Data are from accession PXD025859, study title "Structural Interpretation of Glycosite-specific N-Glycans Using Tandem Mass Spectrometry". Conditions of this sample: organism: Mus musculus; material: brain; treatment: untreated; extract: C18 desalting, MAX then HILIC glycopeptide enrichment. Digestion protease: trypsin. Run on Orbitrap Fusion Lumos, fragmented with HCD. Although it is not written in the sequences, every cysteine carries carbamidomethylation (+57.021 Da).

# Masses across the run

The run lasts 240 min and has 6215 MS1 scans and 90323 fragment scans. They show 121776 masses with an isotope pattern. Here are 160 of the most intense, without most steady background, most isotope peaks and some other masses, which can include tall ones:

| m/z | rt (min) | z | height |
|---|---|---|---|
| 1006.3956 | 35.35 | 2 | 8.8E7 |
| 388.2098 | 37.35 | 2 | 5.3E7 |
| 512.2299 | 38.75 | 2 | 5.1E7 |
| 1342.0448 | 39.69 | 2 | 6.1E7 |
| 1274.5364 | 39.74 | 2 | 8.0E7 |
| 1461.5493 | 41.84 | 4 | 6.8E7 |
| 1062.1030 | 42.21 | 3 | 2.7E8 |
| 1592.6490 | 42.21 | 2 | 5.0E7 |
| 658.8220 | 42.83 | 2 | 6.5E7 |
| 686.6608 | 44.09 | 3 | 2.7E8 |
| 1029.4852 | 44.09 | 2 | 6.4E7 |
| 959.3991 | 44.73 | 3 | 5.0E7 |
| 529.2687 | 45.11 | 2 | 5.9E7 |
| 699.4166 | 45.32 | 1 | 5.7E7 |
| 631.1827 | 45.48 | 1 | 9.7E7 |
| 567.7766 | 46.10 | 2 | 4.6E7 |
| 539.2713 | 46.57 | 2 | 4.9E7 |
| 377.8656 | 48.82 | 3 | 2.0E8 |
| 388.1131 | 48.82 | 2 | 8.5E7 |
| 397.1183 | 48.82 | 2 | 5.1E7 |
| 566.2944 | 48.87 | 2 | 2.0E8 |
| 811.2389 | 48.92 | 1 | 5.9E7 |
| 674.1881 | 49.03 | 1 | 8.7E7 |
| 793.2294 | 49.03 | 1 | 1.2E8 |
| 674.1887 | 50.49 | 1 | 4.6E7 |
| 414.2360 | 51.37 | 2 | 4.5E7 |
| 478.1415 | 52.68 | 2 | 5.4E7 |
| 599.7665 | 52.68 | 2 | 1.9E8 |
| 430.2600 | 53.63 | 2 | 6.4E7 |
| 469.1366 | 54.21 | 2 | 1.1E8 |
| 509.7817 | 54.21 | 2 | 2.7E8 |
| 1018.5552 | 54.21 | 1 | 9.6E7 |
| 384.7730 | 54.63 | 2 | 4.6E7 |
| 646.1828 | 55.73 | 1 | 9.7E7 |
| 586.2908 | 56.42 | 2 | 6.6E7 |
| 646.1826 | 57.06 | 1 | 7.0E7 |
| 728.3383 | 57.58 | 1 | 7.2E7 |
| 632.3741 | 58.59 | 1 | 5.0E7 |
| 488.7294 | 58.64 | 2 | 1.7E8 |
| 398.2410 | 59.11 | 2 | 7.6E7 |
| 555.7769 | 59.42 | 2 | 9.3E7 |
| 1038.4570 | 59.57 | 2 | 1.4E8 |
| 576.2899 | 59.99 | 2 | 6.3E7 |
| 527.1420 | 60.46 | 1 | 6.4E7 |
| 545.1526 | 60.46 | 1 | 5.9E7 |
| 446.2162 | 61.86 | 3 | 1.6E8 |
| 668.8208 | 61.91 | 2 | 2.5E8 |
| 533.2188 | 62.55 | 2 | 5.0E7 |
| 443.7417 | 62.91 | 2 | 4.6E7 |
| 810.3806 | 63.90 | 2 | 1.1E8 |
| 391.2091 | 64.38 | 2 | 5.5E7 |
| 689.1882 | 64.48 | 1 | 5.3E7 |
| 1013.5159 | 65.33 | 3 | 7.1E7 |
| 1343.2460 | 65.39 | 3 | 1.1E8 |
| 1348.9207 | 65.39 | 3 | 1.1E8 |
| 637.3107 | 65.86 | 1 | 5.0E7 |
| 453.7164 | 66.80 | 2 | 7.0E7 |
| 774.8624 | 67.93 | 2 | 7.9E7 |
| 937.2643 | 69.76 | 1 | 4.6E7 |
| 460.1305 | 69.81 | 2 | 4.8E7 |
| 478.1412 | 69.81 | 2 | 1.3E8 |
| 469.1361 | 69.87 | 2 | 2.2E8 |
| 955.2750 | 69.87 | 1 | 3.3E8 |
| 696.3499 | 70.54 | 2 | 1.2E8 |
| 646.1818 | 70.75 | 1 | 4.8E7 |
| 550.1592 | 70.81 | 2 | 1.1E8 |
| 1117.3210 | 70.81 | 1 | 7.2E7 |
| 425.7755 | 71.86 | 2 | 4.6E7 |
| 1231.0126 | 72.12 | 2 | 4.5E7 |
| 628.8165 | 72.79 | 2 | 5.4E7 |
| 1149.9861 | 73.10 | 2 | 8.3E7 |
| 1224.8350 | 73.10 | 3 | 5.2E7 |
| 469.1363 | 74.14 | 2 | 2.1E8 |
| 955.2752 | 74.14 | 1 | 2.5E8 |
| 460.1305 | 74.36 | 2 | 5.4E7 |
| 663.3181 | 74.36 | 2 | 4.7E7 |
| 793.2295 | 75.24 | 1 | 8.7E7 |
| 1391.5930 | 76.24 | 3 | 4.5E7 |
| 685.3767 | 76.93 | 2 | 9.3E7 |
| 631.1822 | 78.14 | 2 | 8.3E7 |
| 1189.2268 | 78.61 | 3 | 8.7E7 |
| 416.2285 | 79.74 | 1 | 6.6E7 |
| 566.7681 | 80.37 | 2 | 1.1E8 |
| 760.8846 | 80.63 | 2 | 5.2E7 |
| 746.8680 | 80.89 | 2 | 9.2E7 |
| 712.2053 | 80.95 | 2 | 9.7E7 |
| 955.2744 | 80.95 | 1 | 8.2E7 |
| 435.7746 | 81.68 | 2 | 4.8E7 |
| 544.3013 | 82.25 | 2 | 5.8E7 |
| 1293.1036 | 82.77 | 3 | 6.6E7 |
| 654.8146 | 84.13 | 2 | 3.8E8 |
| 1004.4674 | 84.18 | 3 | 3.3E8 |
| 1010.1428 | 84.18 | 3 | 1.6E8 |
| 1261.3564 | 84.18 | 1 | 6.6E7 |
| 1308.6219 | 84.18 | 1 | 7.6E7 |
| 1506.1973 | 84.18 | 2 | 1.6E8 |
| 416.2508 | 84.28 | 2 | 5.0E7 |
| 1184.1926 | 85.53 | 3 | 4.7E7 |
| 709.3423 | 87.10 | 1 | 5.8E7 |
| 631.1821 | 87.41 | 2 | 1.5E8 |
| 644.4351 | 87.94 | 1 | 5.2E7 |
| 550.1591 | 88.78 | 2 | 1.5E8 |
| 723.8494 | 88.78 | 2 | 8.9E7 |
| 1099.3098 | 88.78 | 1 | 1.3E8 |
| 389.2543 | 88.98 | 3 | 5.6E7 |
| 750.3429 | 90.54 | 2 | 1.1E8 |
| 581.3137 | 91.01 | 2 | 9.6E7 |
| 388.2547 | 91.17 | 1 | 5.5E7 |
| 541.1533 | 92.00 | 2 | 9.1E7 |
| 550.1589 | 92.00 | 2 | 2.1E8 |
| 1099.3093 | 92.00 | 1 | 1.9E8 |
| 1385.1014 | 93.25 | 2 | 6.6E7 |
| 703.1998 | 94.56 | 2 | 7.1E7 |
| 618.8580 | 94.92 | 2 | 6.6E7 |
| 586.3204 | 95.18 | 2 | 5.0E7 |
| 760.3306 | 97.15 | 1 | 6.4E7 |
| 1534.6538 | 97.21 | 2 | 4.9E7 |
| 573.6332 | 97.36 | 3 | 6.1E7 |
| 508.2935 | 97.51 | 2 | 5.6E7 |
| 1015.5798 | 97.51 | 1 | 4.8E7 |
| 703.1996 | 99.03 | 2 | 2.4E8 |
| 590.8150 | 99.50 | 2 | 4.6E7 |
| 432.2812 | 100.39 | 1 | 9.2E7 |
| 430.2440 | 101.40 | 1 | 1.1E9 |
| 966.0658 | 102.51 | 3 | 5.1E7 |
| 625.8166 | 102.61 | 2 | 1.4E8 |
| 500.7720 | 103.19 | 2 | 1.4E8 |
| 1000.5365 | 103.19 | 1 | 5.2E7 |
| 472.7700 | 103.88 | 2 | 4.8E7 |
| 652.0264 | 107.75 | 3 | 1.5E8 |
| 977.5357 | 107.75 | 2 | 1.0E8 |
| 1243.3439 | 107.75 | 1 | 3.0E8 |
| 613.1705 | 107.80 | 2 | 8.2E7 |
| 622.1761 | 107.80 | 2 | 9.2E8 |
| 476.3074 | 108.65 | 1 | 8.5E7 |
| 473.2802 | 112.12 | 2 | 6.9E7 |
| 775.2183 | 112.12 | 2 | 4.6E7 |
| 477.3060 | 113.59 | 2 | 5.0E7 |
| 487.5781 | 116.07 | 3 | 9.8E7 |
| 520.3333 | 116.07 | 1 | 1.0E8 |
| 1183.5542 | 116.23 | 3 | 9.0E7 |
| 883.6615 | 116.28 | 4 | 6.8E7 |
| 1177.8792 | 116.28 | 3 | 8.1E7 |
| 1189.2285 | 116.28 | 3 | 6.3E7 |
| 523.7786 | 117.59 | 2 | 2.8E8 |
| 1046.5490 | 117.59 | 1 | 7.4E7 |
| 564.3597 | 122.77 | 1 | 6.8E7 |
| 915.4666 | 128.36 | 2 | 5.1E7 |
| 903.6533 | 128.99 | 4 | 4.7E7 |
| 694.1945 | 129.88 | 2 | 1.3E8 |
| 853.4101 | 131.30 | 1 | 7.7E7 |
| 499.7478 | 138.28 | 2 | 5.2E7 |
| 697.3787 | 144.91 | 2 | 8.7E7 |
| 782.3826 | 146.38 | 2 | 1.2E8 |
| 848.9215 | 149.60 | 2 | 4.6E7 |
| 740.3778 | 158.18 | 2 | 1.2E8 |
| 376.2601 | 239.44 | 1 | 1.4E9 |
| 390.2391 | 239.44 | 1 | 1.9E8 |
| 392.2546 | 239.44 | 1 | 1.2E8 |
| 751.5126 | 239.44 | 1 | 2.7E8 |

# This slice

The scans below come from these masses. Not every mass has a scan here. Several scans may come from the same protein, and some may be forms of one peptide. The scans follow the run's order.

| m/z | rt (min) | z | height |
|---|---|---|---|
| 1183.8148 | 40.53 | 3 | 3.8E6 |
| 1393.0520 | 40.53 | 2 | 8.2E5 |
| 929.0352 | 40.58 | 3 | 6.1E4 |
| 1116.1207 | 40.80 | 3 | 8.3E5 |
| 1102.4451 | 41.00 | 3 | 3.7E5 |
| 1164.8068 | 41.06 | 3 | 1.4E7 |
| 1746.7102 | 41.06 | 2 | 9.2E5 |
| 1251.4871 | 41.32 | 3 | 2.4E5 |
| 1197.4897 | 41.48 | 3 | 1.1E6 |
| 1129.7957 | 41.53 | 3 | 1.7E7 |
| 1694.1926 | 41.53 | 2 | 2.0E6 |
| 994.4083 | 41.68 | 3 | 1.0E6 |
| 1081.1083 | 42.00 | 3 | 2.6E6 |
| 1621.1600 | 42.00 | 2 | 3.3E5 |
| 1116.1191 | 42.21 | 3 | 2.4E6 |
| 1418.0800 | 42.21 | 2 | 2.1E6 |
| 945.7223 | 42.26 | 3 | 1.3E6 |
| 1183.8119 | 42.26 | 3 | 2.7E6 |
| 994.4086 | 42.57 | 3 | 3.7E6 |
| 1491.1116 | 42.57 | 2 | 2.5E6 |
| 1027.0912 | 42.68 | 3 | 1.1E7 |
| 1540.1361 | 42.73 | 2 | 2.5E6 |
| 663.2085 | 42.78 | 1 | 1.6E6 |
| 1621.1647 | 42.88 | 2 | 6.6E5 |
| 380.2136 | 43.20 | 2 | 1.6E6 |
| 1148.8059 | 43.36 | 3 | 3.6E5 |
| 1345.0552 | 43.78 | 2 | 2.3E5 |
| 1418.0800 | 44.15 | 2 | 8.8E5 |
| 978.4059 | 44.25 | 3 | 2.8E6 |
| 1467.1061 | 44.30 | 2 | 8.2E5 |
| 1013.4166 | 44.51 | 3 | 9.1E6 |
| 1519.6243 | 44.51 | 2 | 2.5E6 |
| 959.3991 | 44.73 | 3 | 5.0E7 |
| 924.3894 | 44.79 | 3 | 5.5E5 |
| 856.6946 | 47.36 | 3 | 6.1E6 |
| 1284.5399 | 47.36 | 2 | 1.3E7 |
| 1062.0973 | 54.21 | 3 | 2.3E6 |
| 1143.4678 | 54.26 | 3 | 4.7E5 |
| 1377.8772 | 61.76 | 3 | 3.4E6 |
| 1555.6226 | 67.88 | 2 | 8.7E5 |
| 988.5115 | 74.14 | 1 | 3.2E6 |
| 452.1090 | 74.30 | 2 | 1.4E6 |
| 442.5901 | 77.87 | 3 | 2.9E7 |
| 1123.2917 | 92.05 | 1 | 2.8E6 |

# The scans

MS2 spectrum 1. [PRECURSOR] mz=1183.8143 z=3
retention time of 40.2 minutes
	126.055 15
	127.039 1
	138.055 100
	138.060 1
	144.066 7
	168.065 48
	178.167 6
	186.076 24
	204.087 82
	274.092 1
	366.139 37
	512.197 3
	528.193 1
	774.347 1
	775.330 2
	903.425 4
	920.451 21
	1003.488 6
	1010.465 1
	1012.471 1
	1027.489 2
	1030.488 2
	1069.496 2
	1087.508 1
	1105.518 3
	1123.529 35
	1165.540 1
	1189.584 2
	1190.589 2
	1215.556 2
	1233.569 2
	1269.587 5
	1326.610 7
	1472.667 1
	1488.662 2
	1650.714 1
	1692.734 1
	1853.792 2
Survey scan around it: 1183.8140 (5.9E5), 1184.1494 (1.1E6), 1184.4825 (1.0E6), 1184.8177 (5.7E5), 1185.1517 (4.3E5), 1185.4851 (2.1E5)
Candidate: unidentified

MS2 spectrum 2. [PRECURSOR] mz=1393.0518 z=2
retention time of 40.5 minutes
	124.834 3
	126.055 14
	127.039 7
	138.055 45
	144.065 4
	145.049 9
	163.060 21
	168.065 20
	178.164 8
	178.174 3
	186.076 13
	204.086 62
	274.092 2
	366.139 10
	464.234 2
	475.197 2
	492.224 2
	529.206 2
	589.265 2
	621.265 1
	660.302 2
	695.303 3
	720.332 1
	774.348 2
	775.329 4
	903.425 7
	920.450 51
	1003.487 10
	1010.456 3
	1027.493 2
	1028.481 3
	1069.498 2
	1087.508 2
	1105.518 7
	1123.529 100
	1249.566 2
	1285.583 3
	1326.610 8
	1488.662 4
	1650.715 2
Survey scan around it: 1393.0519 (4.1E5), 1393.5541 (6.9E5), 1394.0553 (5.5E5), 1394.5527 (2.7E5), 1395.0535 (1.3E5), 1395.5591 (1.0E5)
Candidate: LSVECAN(HexNAc2Hex9)K (90%)
Assigned peaks:
| m/z | ion |
|---|---|
| 138.06 | ox HexNAc fragment |
| 144.07 | ox HexNAc fragment |
| 168.07 | ox HexNAc-2H2O |
| 186.08 | ox HexNAc-H2O |
| 204.09 | ox HexNAc |
| 366.14 | ox HexHexNAc |
| 475.20 | y4-NH3 |
| 492.22 | y4 |
| 589.27 | b5 |
| 621.27 | y5 |
| 660.30 | b6 |
| 720.33 | y6 |
| 774.35 | b7 |
| 920.45 | Y0 |
| 1123.53 | Y1 |
| 1326.61 | Y2 |
| 1488.66 | Y3 |
| 1650.72 | Y4 |

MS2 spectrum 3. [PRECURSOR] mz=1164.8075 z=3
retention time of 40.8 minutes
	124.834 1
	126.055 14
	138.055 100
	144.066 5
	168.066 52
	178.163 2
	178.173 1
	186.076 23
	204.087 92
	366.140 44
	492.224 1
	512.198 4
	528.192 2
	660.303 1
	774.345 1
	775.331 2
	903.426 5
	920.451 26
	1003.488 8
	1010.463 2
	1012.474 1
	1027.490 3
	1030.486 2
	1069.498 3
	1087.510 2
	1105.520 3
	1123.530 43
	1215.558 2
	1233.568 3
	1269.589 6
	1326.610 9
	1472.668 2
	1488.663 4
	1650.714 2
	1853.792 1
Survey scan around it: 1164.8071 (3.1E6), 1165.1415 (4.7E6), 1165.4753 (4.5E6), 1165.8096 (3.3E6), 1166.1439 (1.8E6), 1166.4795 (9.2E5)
Candidate: LSVECANK plus an N-glycan near 2571 Da; its composition is open, taking the precursor as the M+1 isotope peak (90%)
Assigned peaks:
| m/z | ion |
|---|---|
| 138.06 | ox HexNAc fragment |
| 144.07 | ox HexNAc fragment |
| 168.07 | ox HexNAc-2H2O |
| 186.08 | ox HexNAc-H2O |
| 204.09 | ox HexNAc |
| 366.14 | ox HexHexNAc |
| 492.22 | y4 |
| 512.20 | ox HexHexNAcFuc |
| 528.19 | ox Hex2HexNAc |
| 660.30 | b6 |
| 774.35 | b7 |
| 920.45 | Y0 |
| 1123.53 | Y1 |
| 1269.59 | Y1+Fuc |
| 1326.61 | Y2 |
| 1472.67 | Y2+Fuc |
| 1488.66 | Y3 |
| 1650.71 | Y4 |

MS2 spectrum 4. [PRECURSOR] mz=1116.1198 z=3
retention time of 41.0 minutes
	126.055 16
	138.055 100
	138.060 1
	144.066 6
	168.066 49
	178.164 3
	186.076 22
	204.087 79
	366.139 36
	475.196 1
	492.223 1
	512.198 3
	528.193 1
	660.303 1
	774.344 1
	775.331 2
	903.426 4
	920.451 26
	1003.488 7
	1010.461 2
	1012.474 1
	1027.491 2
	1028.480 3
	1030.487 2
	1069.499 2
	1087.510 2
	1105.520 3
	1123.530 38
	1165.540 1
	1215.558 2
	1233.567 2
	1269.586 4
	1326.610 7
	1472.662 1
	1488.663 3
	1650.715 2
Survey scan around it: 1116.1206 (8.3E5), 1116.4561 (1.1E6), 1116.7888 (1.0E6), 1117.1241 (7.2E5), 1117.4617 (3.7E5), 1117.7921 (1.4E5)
Candidate: LSVECANK, glycosylated (about 2426 Da of glycan, composition uncertain) (90%)
Assigned peaks:
| m/z | ion |
|---|---|
| 138.06 | ox HexNAc fragment |
| 144.07 | ox HexNAc fragment |
| 168.07 | ox HexNAc-2H2O |
| 186.08 | ox HexNAc-H2O |
| 204.09 | ox HexNAc |
| 366.14 | ox HexHexNAc |
| 475.20 | y4-NH3 |
| 492.22 | y4 |
| 512.20 | ox HexHexNAcFuc |
| 528.19 | ox Hex2HexNAc |
| 660.30 | b6 |
| 774.34 | b7 |
| 920.45 | Y0 |
| 1123.53 | Y1 |
| 1269.59 | Y1+Fuc |
| 1326.61 | Y2 |
| 1472.66 | Y2+Fuc |
| 1488.66 | Y3 |
| 1650.72 | Y4 |

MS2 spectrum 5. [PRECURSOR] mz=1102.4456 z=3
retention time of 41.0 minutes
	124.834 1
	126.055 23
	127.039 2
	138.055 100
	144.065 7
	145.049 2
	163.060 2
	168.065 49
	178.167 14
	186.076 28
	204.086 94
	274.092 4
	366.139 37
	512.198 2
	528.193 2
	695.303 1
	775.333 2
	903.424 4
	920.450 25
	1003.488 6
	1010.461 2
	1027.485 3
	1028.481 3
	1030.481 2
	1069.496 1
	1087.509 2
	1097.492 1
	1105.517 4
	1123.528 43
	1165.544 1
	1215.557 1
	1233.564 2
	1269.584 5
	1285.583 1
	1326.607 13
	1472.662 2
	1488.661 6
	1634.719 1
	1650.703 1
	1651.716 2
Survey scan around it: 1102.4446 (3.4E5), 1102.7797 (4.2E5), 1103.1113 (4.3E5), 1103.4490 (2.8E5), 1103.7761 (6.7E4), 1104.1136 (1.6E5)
Candidate: no peptide assigned

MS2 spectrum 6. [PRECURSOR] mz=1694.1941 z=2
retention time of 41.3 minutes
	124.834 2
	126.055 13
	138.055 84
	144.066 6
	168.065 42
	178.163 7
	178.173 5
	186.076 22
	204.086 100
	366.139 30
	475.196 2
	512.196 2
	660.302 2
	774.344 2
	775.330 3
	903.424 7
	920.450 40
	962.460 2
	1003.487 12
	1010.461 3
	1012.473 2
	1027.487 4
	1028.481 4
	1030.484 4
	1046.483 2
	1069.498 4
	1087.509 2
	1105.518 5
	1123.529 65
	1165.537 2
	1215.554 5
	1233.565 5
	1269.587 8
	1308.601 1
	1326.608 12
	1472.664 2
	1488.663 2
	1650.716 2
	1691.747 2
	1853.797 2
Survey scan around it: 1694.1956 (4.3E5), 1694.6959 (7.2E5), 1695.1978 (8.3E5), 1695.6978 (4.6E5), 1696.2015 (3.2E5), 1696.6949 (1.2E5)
Candidate: LSVECANK plus an N-glycan near 2467 Da; its composition is open (90%)
Assigned peaks:
| m/z | ion |
|---|---|
| 138.06 | ox HexNAc fragment |
| 144.07 | ox HexNAc fragment |
| 168.07 | ox HexNAc-2H2O |
| 186.08 | ox HexNAc-H2O |
| 204.09 | ox HexNAc |
| 366.14 | ox HexHexNAc |
| 475.20 | y4-NH3 |
| 512.20 | ox HexHexNAcFuc |
| 660.30 | b6 |
| 774.34 | b7 |
| 920.45 | Y0 |
| 1123.53 | Y1 |
| 1269.59 | Y1+Fuc |
| 1326.61 | Y2 |
| 1472.66 | Y2+Fuc |
| 1488.66 | Y3 |
| 1650.72 | Y4 |

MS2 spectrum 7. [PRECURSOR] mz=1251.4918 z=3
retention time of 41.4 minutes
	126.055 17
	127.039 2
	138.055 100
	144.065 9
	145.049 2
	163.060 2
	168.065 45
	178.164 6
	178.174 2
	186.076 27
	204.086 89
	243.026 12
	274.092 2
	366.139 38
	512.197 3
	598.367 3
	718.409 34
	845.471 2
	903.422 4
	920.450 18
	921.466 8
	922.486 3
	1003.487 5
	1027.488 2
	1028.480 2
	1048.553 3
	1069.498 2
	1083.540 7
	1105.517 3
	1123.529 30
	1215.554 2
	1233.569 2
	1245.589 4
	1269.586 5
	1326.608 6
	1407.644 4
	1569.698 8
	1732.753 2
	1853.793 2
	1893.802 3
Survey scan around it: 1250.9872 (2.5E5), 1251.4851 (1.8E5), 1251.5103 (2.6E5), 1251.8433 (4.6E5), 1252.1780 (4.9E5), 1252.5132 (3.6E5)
Candidate: none found

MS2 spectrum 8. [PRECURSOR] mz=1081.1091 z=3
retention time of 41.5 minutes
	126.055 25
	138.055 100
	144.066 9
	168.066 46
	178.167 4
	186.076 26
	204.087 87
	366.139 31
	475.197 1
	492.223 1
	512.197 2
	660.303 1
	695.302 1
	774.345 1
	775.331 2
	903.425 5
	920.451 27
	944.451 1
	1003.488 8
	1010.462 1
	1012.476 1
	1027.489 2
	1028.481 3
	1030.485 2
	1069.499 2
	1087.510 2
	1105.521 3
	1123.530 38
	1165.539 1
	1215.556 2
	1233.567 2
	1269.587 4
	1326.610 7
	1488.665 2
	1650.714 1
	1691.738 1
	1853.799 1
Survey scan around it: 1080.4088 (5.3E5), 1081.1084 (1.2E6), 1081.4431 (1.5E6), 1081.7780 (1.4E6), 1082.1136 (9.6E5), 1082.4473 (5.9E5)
Candidate: LSVECANK carrying about 2321 Da of N-glycan of unsettled composition (90%)
Assigned peaks:
| m/z | ion |
|---|---|
| 138.06 | ox HexNAc fragment |
| 144.07 | ox HexNAc fragment |
| 168.07 | ox HexNAc-2H2O |
| 186.08 | ox HexNAc-H2O |
| 204.09 | ox HexNAc |
| 366.14 | ox HexHexNAc |
| 475.20 | y4-NH3 |
| 492.22 | y4 |
| 512.20 | ox HexHexNAcFuc |
| 660.30 | b6 |
| 774.35 | b7 |
| 920.45 | Y0 |
| 1123.53 | Y1 |
| 1269.59 | Y1+Fuc |
| 1326.61 | Y2 |
| 1488.67 | Y3 |
| 1650.71 | Y4 |

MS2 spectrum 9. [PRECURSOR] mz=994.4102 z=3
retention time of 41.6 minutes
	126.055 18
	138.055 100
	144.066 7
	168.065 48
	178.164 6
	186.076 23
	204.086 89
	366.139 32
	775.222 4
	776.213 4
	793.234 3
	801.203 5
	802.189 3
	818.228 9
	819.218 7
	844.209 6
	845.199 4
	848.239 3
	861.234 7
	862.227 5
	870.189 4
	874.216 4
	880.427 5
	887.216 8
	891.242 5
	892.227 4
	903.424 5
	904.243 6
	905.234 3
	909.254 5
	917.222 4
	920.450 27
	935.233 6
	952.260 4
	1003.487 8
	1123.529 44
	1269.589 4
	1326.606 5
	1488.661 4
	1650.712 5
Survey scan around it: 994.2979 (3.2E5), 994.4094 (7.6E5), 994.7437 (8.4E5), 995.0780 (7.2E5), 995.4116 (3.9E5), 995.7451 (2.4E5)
Candidate: unidentified

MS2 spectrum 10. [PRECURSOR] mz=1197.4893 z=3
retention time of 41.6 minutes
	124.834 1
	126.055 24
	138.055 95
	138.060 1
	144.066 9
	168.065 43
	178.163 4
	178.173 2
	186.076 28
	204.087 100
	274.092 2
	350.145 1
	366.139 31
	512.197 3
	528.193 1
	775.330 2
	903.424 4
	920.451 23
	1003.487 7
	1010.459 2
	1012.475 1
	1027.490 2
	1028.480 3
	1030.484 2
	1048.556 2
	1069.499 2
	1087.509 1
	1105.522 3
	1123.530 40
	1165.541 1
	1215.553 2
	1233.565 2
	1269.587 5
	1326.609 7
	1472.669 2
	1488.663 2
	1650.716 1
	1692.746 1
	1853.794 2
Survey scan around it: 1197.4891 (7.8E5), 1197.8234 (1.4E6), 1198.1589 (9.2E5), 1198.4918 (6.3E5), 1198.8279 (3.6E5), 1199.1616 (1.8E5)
Candidate: unidentified

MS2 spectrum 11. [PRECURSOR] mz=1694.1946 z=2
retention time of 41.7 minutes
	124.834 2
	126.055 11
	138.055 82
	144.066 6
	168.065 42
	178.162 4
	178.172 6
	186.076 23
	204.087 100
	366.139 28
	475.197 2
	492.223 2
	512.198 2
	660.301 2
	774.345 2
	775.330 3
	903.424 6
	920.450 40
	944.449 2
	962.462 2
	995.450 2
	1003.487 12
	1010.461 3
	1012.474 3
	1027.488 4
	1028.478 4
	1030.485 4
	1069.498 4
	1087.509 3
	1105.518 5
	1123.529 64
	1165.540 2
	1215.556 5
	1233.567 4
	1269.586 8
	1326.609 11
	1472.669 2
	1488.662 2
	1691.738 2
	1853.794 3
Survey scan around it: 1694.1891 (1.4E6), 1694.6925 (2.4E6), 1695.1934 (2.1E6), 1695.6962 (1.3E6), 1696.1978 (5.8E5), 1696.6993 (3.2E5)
Candidate: LSVECANK carrying about 2467 Da of N-glycan of unsettled composition (90%)
Assigned peaks:
| m/z | ion |
|---|---|
| 138.06 | ox HexNAc fragment |
| 144.07 | ox HexNAc fragment |
| 168.07 | ox HexNAc-2H2O |
| 186.08 | ox HexNAc-H2O |
| 204.09 | ox HexNAc |
| 366.14 | ox HexHexNAc |
| 475.20 | y4-NH3 |
| 492.22 | y4 |
| 512.20 | ox HexHexNAcFuc |
| 660.30 | b6 |
| 774.35 | b7 |
| 920.45 | Y0 |
| 1123.53 | Y1 |
| 1269.59 | Y1+Fuc |
| 1326.61 | Y2 |
| 1472.67 | Y2+Fuc |
| 1488.66 | Y3 |

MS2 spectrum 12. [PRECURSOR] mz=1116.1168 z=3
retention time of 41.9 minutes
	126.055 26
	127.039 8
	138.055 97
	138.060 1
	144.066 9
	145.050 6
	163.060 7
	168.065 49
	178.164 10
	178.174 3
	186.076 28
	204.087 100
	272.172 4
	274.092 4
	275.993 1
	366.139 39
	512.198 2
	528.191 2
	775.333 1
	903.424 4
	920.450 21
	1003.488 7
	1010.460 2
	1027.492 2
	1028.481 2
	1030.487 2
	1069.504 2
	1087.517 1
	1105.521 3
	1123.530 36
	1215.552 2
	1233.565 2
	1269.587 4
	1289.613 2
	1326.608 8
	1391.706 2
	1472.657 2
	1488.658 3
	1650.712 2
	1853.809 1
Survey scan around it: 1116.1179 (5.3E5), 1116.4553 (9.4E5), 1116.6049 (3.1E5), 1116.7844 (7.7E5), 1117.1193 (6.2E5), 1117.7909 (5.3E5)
Candidate: no peptide assigned

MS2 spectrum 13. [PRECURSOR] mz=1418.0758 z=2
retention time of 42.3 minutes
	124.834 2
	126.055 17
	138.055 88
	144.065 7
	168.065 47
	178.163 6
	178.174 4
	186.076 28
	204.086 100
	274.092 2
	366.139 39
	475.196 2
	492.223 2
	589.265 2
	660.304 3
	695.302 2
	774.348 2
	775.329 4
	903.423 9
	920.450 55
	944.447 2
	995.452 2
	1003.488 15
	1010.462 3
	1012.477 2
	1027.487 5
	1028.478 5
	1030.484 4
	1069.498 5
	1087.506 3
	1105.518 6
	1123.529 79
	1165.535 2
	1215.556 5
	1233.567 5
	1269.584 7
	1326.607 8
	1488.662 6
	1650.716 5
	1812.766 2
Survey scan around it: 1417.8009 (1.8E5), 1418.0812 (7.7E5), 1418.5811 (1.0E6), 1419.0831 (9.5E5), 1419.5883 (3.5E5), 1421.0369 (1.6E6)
Candidate: LSVECANK carrying about 1915 Da of N-glycan of unsettled composition (90%)
Assigned peaks:
| m/z | ion |
|---|---|
| 138.06 | ox HexNAc fragment |
| 144.07 | ox HexNAc fragment |
| 168.07 | ox HexNAc-2H2O |
| 186.08 | ox HexNAc-H2O |
| 204.09 | ox HexNAc |
| 366.14 | ox HexHexNAc |
| 475.20 | y4-NH3 |
| 492.22 | y4 |
| 589.27 | b5 |
| 660.30 | b6 |
| 774.35 | b7 |
| 920.45 | Y0 |
| 1123.53 | Y1 |
| 1269.58 | Y1+Fuc |
| 1326.61 | Y2 |
| 1488.66 | Y3 |
| 1650.72 | Y4 |
| 1812.77 | Y5 |

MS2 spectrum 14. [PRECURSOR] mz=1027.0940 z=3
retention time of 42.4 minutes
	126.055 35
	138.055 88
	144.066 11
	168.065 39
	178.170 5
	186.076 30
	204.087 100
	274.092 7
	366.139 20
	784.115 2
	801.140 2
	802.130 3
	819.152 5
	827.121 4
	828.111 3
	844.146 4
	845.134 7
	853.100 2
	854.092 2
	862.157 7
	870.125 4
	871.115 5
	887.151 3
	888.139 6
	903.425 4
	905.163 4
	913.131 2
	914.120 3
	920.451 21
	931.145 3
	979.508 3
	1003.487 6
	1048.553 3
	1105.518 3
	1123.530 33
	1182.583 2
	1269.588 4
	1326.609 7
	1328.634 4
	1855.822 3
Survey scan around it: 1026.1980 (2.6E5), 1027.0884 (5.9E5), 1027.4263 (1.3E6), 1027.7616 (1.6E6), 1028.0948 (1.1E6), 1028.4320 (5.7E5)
Candidate: not identified

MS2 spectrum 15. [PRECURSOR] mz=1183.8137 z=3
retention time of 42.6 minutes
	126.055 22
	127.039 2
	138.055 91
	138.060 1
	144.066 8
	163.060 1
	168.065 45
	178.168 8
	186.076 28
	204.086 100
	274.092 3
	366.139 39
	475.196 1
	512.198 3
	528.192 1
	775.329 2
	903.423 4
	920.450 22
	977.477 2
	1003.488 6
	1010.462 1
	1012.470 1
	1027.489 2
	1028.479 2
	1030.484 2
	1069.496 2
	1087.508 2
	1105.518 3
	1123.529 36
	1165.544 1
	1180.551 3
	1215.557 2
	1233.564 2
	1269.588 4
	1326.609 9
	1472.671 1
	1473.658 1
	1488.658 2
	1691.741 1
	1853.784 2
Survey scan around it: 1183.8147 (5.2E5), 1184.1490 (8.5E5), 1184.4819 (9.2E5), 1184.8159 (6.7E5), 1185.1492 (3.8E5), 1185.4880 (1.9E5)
Candidate: unassigned

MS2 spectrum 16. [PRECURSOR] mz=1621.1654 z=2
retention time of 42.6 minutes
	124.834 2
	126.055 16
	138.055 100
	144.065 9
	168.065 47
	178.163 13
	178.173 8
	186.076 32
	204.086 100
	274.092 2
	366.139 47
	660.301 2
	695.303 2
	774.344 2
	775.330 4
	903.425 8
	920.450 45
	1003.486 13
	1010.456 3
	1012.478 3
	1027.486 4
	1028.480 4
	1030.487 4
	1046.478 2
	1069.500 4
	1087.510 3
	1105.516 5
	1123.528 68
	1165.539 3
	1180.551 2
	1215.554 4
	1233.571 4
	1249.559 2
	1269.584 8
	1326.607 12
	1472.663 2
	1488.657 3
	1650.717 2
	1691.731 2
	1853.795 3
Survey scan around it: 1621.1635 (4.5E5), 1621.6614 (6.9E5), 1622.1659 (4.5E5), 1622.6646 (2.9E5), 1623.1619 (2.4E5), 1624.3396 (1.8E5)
Candidate: LSVECANK plus an N-glycan near 2321 Da; its composition is open (90%)
Assigned peaks:
| m/z | ion |
|---|---|
| 138.06 | ox HexNAc fragment |
| 144.07 | ox HexNAc fragment |
| 168.07 | ox HexNAc-2H2O |
| 186.08 | ox HexNAc-H2O |
| 204.09 | ox HexNAc |
| 366.14 | ox HexHexNAc |
| 660.30 | b6 |
| 774.34 | b7 |
| 920.45 | Y0 |
| 1123.53 | Y1 |
| 1269.58 | Y1+Fuc |
| 1326.61 | Y2 |
| 1472.66 | Y2+Fuc |
| 1488.66 | Y3 |
| 1650.72 | Y4 |

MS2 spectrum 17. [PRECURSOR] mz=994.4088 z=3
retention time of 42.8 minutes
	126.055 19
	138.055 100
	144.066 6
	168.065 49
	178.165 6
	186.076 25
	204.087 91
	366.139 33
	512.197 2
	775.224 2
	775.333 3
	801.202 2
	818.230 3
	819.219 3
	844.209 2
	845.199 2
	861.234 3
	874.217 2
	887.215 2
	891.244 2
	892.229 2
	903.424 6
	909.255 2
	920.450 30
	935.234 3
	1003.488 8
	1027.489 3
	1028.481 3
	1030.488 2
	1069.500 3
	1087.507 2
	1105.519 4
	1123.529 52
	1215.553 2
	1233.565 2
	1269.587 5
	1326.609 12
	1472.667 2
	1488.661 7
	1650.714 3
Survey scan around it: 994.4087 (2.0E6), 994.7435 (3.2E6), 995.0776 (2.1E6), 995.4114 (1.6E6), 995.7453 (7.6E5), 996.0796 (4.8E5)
Candidate: none found

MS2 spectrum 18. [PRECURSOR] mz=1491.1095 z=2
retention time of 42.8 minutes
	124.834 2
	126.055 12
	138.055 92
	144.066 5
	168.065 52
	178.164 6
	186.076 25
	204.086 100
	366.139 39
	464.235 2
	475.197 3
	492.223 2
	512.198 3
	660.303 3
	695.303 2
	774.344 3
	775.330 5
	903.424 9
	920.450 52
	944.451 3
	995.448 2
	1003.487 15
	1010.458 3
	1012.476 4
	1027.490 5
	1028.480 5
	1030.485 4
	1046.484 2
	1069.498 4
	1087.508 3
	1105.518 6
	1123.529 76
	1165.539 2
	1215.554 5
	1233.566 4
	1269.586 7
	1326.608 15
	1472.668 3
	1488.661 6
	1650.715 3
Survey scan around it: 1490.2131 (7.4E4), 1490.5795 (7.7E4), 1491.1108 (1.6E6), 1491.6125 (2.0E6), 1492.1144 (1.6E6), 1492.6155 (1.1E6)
Candidate: LSVECANK with an N-glycan of about 2061 Da, composition not settled (90%)
Assigned peaks:
| m/z | ion |
|---|---|
| 138.06 | ox HexNAc fragment |
| 144.07 | ox HexNAc fragment |
| 168.07 | ox HexNAc-2H2O |
| 186.08 | ox HexNAc-H2O |
| 204.09 | ox HexNAc |
| 366.14 | ox HexHexNAc |
| 475.20 | y4-NH3 |
| 492.22 | y4 |
| 512.20 | ox HexHexNAcFuc |
| 660.30 | b6 |
| 774.34 | b7 |
| 920.45 | Y0 |
| 1123.53 | Y1 |
| 1269.59 | Y1+Fuc |
| 1326.61 | Y2 |
| 1472.67 | Y2+Fuc |
| 1488.66 | Y3 |
| 1650.72 | Y4 |

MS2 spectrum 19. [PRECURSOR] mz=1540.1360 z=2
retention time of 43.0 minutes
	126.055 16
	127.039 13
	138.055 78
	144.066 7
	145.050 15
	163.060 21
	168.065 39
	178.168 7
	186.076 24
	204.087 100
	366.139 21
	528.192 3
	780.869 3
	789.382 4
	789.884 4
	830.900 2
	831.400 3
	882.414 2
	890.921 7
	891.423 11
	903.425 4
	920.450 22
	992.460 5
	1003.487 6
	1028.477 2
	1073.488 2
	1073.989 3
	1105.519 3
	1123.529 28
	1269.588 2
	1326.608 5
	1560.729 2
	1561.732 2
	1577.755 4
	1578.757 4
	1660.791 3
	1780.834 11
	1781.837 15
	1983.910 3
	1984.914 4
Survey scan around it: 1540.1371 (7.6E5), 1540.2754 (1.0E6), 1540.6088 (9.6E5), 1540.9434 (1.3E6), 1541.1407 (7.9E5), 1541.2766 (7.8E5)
Candidate: unidentified

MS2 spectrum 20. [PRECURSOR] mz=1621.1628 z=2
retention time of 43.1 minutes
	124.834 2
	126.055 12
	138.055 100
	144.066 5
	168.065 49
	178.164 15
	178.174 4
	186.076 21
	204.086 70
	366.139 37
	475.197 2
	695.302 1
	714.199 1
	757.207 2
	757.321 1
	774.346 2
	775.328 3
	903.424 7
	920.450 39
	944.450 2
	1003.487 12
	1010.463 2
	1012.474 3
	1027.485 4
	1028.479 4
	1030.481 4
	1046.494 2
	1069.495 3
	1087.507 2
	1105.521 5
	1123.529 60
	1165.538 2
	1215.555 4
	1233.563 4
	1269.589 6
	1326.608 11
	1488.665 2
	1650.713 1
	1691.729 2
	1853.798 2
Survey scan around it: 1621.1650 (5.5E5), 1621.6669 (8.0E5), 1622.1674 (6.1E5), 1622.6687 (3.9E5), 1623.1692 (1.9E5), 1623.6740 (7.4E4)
Candidate: no confident match

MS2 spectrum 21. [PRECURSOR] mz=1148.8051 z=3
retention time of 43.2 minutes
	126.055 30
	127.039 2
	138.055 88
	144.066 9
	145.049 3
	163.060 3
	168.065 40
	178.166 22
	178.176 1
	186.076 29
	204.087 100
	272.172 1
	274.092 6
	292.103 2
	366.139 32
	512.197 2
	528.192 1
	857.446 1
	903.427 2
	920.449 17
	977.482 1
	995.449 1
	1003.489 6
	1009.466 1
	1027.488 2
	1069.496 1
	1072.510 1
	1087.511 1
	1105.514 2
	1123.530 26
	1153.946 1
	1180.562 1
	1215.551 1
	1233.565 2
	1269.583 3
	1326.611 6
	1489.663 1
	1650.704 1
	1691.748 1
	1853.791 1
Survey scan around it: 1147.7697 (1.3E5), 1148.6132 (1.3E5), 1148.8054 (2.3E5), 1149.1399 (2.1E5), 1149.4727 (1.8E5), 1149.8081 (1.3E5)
Candidate: not identified

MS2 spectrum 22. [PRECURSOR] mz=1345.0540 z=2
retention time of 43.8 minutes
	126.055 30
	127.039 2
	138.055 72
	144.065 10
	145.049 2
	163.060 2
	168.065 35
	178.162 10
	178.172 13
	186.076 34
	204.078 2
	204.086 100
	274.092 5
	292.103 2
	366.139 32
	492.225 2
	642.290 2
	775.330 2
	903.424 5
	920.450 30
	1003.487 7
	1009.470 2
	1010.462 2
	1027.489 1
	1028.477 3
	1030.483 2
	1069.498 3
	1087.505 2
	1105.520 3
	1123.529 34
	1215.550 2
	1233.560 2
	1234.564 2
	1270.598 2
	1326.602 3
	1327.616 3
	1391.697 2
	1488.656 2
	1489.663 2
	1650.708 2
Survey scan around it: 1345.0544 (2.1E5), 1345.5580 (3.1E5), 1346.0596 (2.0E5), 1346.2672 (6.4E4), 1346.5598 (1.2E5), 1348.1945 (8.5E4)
Candidate: unknown

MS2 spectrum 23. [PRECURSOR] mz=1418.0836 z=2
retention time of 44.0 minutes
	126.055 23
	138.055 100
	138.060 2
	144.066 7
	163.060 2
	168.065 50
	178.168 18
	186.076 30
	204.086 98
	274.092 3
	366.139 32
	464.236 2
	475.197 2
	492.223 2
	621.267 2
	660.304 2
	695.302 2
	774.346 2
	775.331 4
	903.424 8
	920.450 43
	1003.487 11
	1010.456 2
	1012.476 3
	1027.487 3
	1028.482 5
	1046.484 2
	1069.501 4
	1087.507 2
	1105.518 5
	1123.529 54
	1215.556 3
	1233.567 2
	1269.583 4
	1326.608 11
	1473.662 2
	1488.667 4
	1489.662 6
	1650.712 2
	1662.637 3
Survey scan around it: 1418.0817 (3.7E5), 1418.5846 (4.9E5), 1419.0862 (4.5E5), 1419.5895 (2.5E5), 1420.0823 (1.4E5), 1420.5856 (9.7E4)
Candidate: LSVECANK with an N-glycan of about 1915 Da, composition not settled (90%)
Assigned peaks:
| m/z | ion |
|---|---|
| 138.06 | ox HexNAc fragment |
| 144.07 | ox HexNAc fragment |
| 168.07 | ox HexNAc-2H2O |
| 186.08 | ox HexNAc-H2O |
| 204.09 | ox HexNAc |
| 366.14 | ox HexHexNAc |
| 475.20 | y4-NH3 |
| 492.22 | y4 |
| 621.27 | y5 |
| 660.30 | b6 |
| 774.35 | b7 |
| 920.45 | Y0 |
| 1123.53 | Y1 |
| 1269.58 | Y1+Fuc |
| 1326.61 | Y2 |
| 1488.67 | Y3 |
| 1489.66 | Y3 isotope |
| 1650.71 | Y4 |

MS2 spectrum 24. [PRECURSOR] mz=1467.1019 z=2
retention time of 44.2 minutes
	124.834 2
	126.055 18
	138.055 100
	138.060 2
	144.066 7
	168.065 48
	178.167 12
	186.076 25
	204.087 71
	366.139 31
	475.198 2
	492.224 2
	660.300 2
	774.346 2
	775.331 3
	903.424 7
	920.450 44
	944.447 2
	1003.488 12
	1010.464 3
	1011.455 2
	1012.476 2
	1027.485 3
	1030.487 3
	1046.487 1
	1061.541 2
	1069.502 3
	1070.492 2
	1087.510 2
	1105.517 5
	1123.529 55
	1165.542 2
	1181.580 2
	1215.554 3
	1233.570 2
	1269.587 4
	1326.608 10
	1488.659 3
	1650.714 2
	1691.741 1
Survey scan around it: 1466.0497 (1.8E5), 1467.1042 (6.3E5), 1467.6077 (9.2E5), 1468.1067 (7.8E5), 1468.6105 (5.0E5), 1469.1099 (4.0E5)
Candidate: LSVECAN(HexNAc6Hex4Fuc1)K (90%)
Assigned peaks:
| m/z | ion |
|---|---|
| 138.06 | ox HexNAc fragment |
| 144.07 | ox HexNAc fragment |
| 168.07 | ox HexNAc-2H2O |
| 186.08 | ox HexNAc-H2O |
| 204.09 | ox HexNAc |
| 366.14 | ox HexHexNAc |
| 475.20 | y4-NH3 |
| 492.22 | y4 |
| 660.30 | b6 |
| 774.35 | b7 |
| 920.45 | Y0 |
| 1123.53 | Y1 |
| 1269.59 | Y1+Fuc |
| 1326.61 | Y2 |
| 1488.66 | Y3 |
| 1650.71 | Y4 |

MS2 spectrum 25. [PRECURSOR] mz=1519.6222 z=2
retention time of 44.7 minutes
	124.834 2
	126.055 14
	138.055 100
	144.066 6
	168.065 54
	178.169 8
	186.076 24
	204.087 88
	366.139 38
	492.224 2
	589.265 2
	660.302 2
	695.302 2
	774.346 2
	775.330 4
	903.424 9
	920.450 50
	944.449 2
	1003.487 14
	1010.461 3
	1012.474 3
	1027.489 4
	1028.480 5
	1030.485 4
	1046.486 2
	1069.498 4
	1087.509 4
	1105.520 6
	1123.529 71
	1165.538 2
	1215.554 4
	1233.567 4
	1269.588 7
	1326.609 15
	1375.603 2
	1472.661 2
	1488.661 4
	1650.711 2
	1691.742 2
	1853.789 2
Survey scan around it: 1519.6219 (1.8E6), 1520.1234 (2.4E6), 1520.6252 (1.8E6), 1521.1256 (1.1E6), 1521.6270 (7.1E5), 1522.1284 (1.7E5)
Candidate: LSVECANK plus an N-glycan near 2118 Da; its composition is open (90%)
Assigned peaks:
| m/z | ion |
|---|---|
| 138.06 | ox HexNAc fragment |
| 144.07 | ox HexNAc fragment |
| 168.07 | ox HexNAc-2H2O |
| 186.08 | ox HexNAc-H2O |
| 204.09 | ox HexNAc |
| 366.14 | ox HexHexNAc |
| 492.22 | y4 |
| 589.27 | b5 |
| 660.30 | b6 |
| 774.35 | b7 |
| 920.45 | Y0 |
| 1123.53 | Y1 |
| 1269.59 | Y1+Fuc |
| 1326.61 | Y2 |
| 1472.66 | Y2+Fuc |
| 1488.66 | Y3 |
| 1650.71 | Y4 |

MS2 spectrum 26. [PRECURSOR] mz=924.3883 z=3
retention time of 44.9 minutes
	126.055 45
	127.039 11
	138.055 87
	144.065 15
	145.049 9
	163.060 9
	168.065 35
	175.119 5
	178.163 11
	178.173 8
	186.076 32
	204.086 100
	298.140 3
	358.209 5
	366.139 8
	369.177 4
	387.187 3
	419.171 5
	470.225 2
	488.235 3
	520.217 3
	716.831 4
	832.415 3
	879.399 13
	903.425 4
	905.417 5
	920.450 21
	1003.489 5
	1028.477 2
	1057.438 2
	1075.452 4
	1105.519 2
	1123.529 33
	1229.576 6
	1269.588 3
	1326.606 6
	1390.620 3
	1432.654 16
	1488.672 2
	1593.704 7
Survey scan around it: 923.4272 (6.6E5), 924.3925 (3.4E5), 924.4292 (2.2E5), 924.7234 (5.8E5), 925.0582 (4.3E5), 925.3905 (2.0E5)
Candidate: unknown

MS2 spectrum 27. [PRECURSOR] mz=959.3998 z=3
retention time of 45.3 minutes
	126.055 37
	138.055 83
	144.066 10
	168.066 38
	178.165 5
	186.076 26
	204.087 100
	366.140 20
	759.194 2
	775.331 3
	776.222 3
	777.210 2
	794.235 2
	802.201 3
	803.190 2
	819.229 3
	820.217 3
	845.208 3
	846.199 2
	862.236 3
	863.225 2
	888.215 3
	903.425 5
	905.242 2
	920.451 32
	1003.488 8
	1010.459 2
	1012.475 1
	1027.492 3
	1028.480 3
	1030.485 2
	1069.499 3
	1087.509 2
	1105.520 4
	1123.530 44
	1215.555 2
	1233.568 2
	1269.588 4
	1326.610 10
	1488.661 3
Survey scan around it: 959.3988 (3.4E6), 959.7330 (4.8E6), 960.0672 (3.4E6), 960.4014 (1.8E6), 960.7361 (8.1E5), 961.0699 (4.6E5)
Candidate: unknown

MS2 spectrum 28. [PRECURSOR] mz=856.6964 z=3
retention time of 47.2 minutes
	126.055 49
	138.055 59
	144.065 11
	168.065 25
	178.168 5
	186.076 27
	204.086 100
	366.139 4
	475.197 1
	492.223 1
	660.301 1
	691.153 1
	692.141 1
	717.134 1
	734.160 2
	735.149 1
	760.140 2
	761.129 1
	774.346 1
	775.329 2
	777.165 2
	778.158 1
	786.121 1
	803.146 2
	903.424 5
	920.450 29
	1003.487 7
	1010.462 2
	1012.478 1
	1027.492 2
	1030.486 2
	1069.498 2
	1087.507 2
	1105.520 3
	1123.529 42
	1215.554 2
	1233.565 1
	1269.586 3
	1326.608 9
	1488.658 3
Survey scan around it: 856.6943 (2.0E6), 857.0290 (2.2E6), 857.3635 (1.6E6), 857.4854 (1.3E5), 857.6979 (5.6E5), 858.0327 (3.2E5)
Candidate: LSVECAN(HexNAc5Hex3Fuc1)K (90%)
Assigned peaks:
| m/z | ion |
|---|---|
| 138.06 | ox HexNAc fragment |
| 144.07 | ox HexNAc fragment |
| 168.07 | ox HexNAc-2H2O |
| 186.08 | ox HexNAc-H2O |
| 204.09 | ox HexNAc |
| 366.14 | ox HexHexNAc |
| 475.20 | y4-NH3 |
| 492.22 | y4 |
| 660.30 | b6 |
| 774.35 | b7 |
| 920.45 | Y0 |
| 1123.53 | Y1 |
| 1269.59 | Y1+Fuc |
| 1326.61 | Y2 |
| 1488.66 | Y3 |

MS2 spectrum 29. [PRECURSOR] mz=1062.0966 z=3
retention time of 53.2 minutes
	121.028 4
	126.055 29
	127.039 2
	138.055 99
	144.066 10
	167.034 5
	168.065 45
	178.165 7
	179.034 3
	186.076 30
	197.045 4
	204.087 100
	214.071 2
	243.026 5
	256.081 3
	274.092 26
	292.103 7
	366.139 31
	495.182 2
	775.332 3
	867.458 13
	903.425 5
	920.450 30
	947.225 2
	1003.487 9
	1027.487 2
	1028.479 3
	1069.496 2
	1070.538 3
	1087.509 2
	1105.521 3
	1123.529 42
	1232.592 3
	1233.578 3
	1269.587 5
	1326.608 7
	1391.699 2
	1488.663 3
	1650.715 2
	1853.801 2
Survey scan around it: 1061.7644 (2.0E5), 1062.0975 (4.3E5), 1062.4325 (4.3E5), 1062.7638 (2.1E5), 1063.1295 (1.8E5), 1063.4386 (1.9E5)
Candidate: unidentified

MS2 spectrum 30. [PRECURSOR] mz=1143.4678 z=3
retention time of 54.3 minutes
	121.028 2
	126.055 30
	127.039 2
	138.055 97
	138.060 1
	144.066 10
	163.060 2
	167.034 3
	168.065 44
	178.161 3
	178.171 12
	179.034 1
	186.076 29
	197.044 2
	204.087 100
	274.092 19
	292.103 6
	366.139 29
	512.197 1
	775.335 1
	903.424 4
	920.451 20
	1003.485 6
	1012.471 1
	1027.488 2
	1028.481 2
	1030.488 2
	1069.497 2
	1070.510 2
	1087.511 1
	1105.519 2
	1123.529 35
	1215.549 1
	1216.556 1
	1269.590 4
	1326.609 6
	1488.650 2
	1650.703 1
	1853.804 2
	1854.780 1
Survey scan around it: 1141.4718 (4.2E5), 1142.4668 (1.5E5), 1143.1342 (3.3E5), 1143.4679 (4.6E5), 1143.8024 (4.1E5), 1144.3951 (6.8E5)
Candidate: none found

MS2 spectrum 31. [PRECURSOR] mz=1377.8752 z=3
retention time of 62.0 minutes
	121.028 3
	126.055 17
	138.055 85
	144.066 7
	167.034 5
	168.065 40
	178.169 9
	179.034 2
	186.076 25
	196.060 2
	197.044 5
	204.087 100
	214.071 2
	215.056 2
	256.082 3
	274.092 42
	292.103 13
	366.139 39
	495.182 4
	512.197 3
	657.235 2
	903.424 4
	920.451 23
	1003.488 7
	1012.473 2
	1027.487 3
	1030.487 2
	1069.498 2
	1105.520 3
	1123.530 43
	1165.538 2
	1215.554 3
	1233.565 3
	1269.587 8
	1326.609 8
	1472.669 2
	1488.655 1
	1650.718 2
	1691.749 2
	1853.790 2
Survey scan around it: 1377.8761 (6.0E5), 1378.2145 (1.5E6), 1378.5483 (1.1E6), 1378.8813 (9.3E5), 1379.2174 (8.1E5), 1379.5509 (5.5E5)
Candidate: unidentified

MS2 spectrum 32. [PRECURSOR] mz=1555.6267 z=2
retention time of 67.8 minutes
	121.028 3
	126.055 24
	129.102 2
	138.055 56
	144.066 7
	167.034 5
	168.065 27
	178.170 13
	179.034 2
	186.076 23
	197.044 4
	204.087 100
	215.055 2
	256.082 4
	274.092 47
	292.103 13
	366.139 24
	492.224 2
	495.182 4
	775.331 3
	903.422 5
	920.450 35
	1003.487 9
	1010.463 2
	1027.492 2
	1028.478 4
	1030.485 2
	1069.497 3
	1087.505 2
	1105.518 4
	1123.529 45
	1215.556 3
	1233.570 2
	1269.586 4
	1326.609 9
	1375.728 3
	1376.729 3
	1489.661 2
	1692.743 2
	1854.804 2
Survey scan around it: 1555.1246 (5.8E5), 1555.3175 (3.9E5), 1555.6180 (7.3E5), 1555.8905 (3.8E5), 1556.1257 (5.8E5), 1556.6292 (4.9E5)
Candidate: no reliable match

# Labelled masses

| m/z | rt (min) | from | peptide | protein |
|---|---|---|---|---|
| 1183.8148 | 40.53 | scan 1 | unknown | - |
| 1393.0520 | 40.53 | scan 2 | LSVECAN(HexNAc2Hex9)K | Syp |
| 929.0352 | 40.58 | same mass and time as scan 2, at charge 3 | LSVECAN(HexNAc2Hex9)K | Syp |
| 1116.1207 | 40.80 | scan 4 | LSVECANK carrying about 2426 Da of N-glycan of unsettled composition | Syp |
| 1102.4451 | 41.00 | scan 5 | unknown | - |
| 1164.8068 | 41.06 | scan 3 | LSVECANK, glycosylated (about 2571 Da of glycan, composition uncertain), taking the precursor as the M+1 isotope peak | Syp |
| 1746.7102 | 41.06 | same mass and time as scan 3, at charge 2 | LSVECANK carrying about 2571 Da of N-glycan of unsettled composition, taking the precursor as the M+1 isotope peak | Syp |
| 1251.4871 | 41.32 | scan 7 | unknown | - |
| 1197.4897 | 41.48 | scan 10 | unknown | - |
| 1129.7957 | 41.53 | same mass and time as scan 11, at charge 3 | LSVECANK with an N-glycan of about 2467 Da, composition not settled | Syp |
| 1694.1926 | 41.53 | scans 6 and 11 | LSVECANK plus an N-glycan near 2467 Da; its composition is open | Syp |
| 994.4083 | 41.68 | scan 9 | unknown | - |
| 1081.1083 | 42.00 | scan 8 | LSVECANK with an N-glycan of about 2321 Da, composition not settled | Syp |
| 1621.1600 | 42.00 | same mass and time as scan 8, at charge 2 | LSVECANK, glycosylated (about 2321 Da of glycan, composition uncertain) | Syp |
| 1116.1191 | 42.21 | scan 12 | unknown | - |
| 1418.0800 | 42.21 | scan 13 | LSVECANK carrying about 1915 Da of N-glycan of unsettled composition | Syp |
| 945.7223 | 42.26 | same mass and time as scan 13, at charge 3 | LSVECANK carrying about 1915 Da of N-glycan of unsettled composition | Syp |
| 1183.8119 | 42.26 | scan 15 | unknown | - |
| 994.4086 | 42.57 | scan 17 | unknown | - |
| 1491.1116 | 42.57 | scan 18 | LSVECANK plus an N-glycan near 2061 Da; its composition is open | Syp |
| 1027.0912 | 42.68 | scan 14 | unknown | - |
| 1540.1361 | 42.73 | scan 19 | unknown | - |
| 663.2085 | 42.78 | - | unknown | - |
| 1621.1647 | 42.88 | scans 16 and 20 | LSVECANK with an N-glycan of about 2321 Da, composition not settled | Syp |
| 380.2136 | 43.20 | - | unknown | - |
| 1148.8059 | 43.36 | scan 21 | unknown | - |
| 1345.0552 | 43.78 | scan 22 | unknown | - |
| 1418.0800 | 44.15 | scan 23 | LSVECANK with an N-glycan of about 1915 Da, composition not settled | Syp |
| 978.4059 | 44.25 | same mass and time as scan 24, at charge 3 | LSVECAN(HexNAc6Hex4Fuc1)K | Syp |
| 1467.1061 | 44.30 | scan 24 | LSVECAN(HexNAc6Hex4Fuc1)K | Syp |
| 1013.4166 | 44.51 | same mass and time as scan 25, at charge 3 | LSVECANK carrying about 2118 Da of N-glycan of unsettled composition | Syp |
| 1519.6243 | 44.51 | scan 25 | LSVECANK, glycosylated (about 2118 Da of glycan, composition uncertain) | Syp |
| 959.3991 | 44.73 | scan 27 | unknown | - |
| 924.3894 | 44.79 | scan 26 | unknown | - |
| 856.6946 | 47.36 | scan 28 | LSVECAN(HexNAc5Hex3Fuc1)K | Syp |
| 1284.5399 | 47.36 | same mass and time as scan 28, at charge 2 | LSVECAN(HexNAc5Hex3Fuc1)K | Syp |
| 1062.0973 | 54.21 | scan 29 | unknown | - |
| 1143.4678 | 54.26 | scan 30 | unknown | - |
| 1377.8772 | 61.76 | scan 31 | unknown | - |
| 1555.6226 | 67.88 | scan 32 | unknown | - |
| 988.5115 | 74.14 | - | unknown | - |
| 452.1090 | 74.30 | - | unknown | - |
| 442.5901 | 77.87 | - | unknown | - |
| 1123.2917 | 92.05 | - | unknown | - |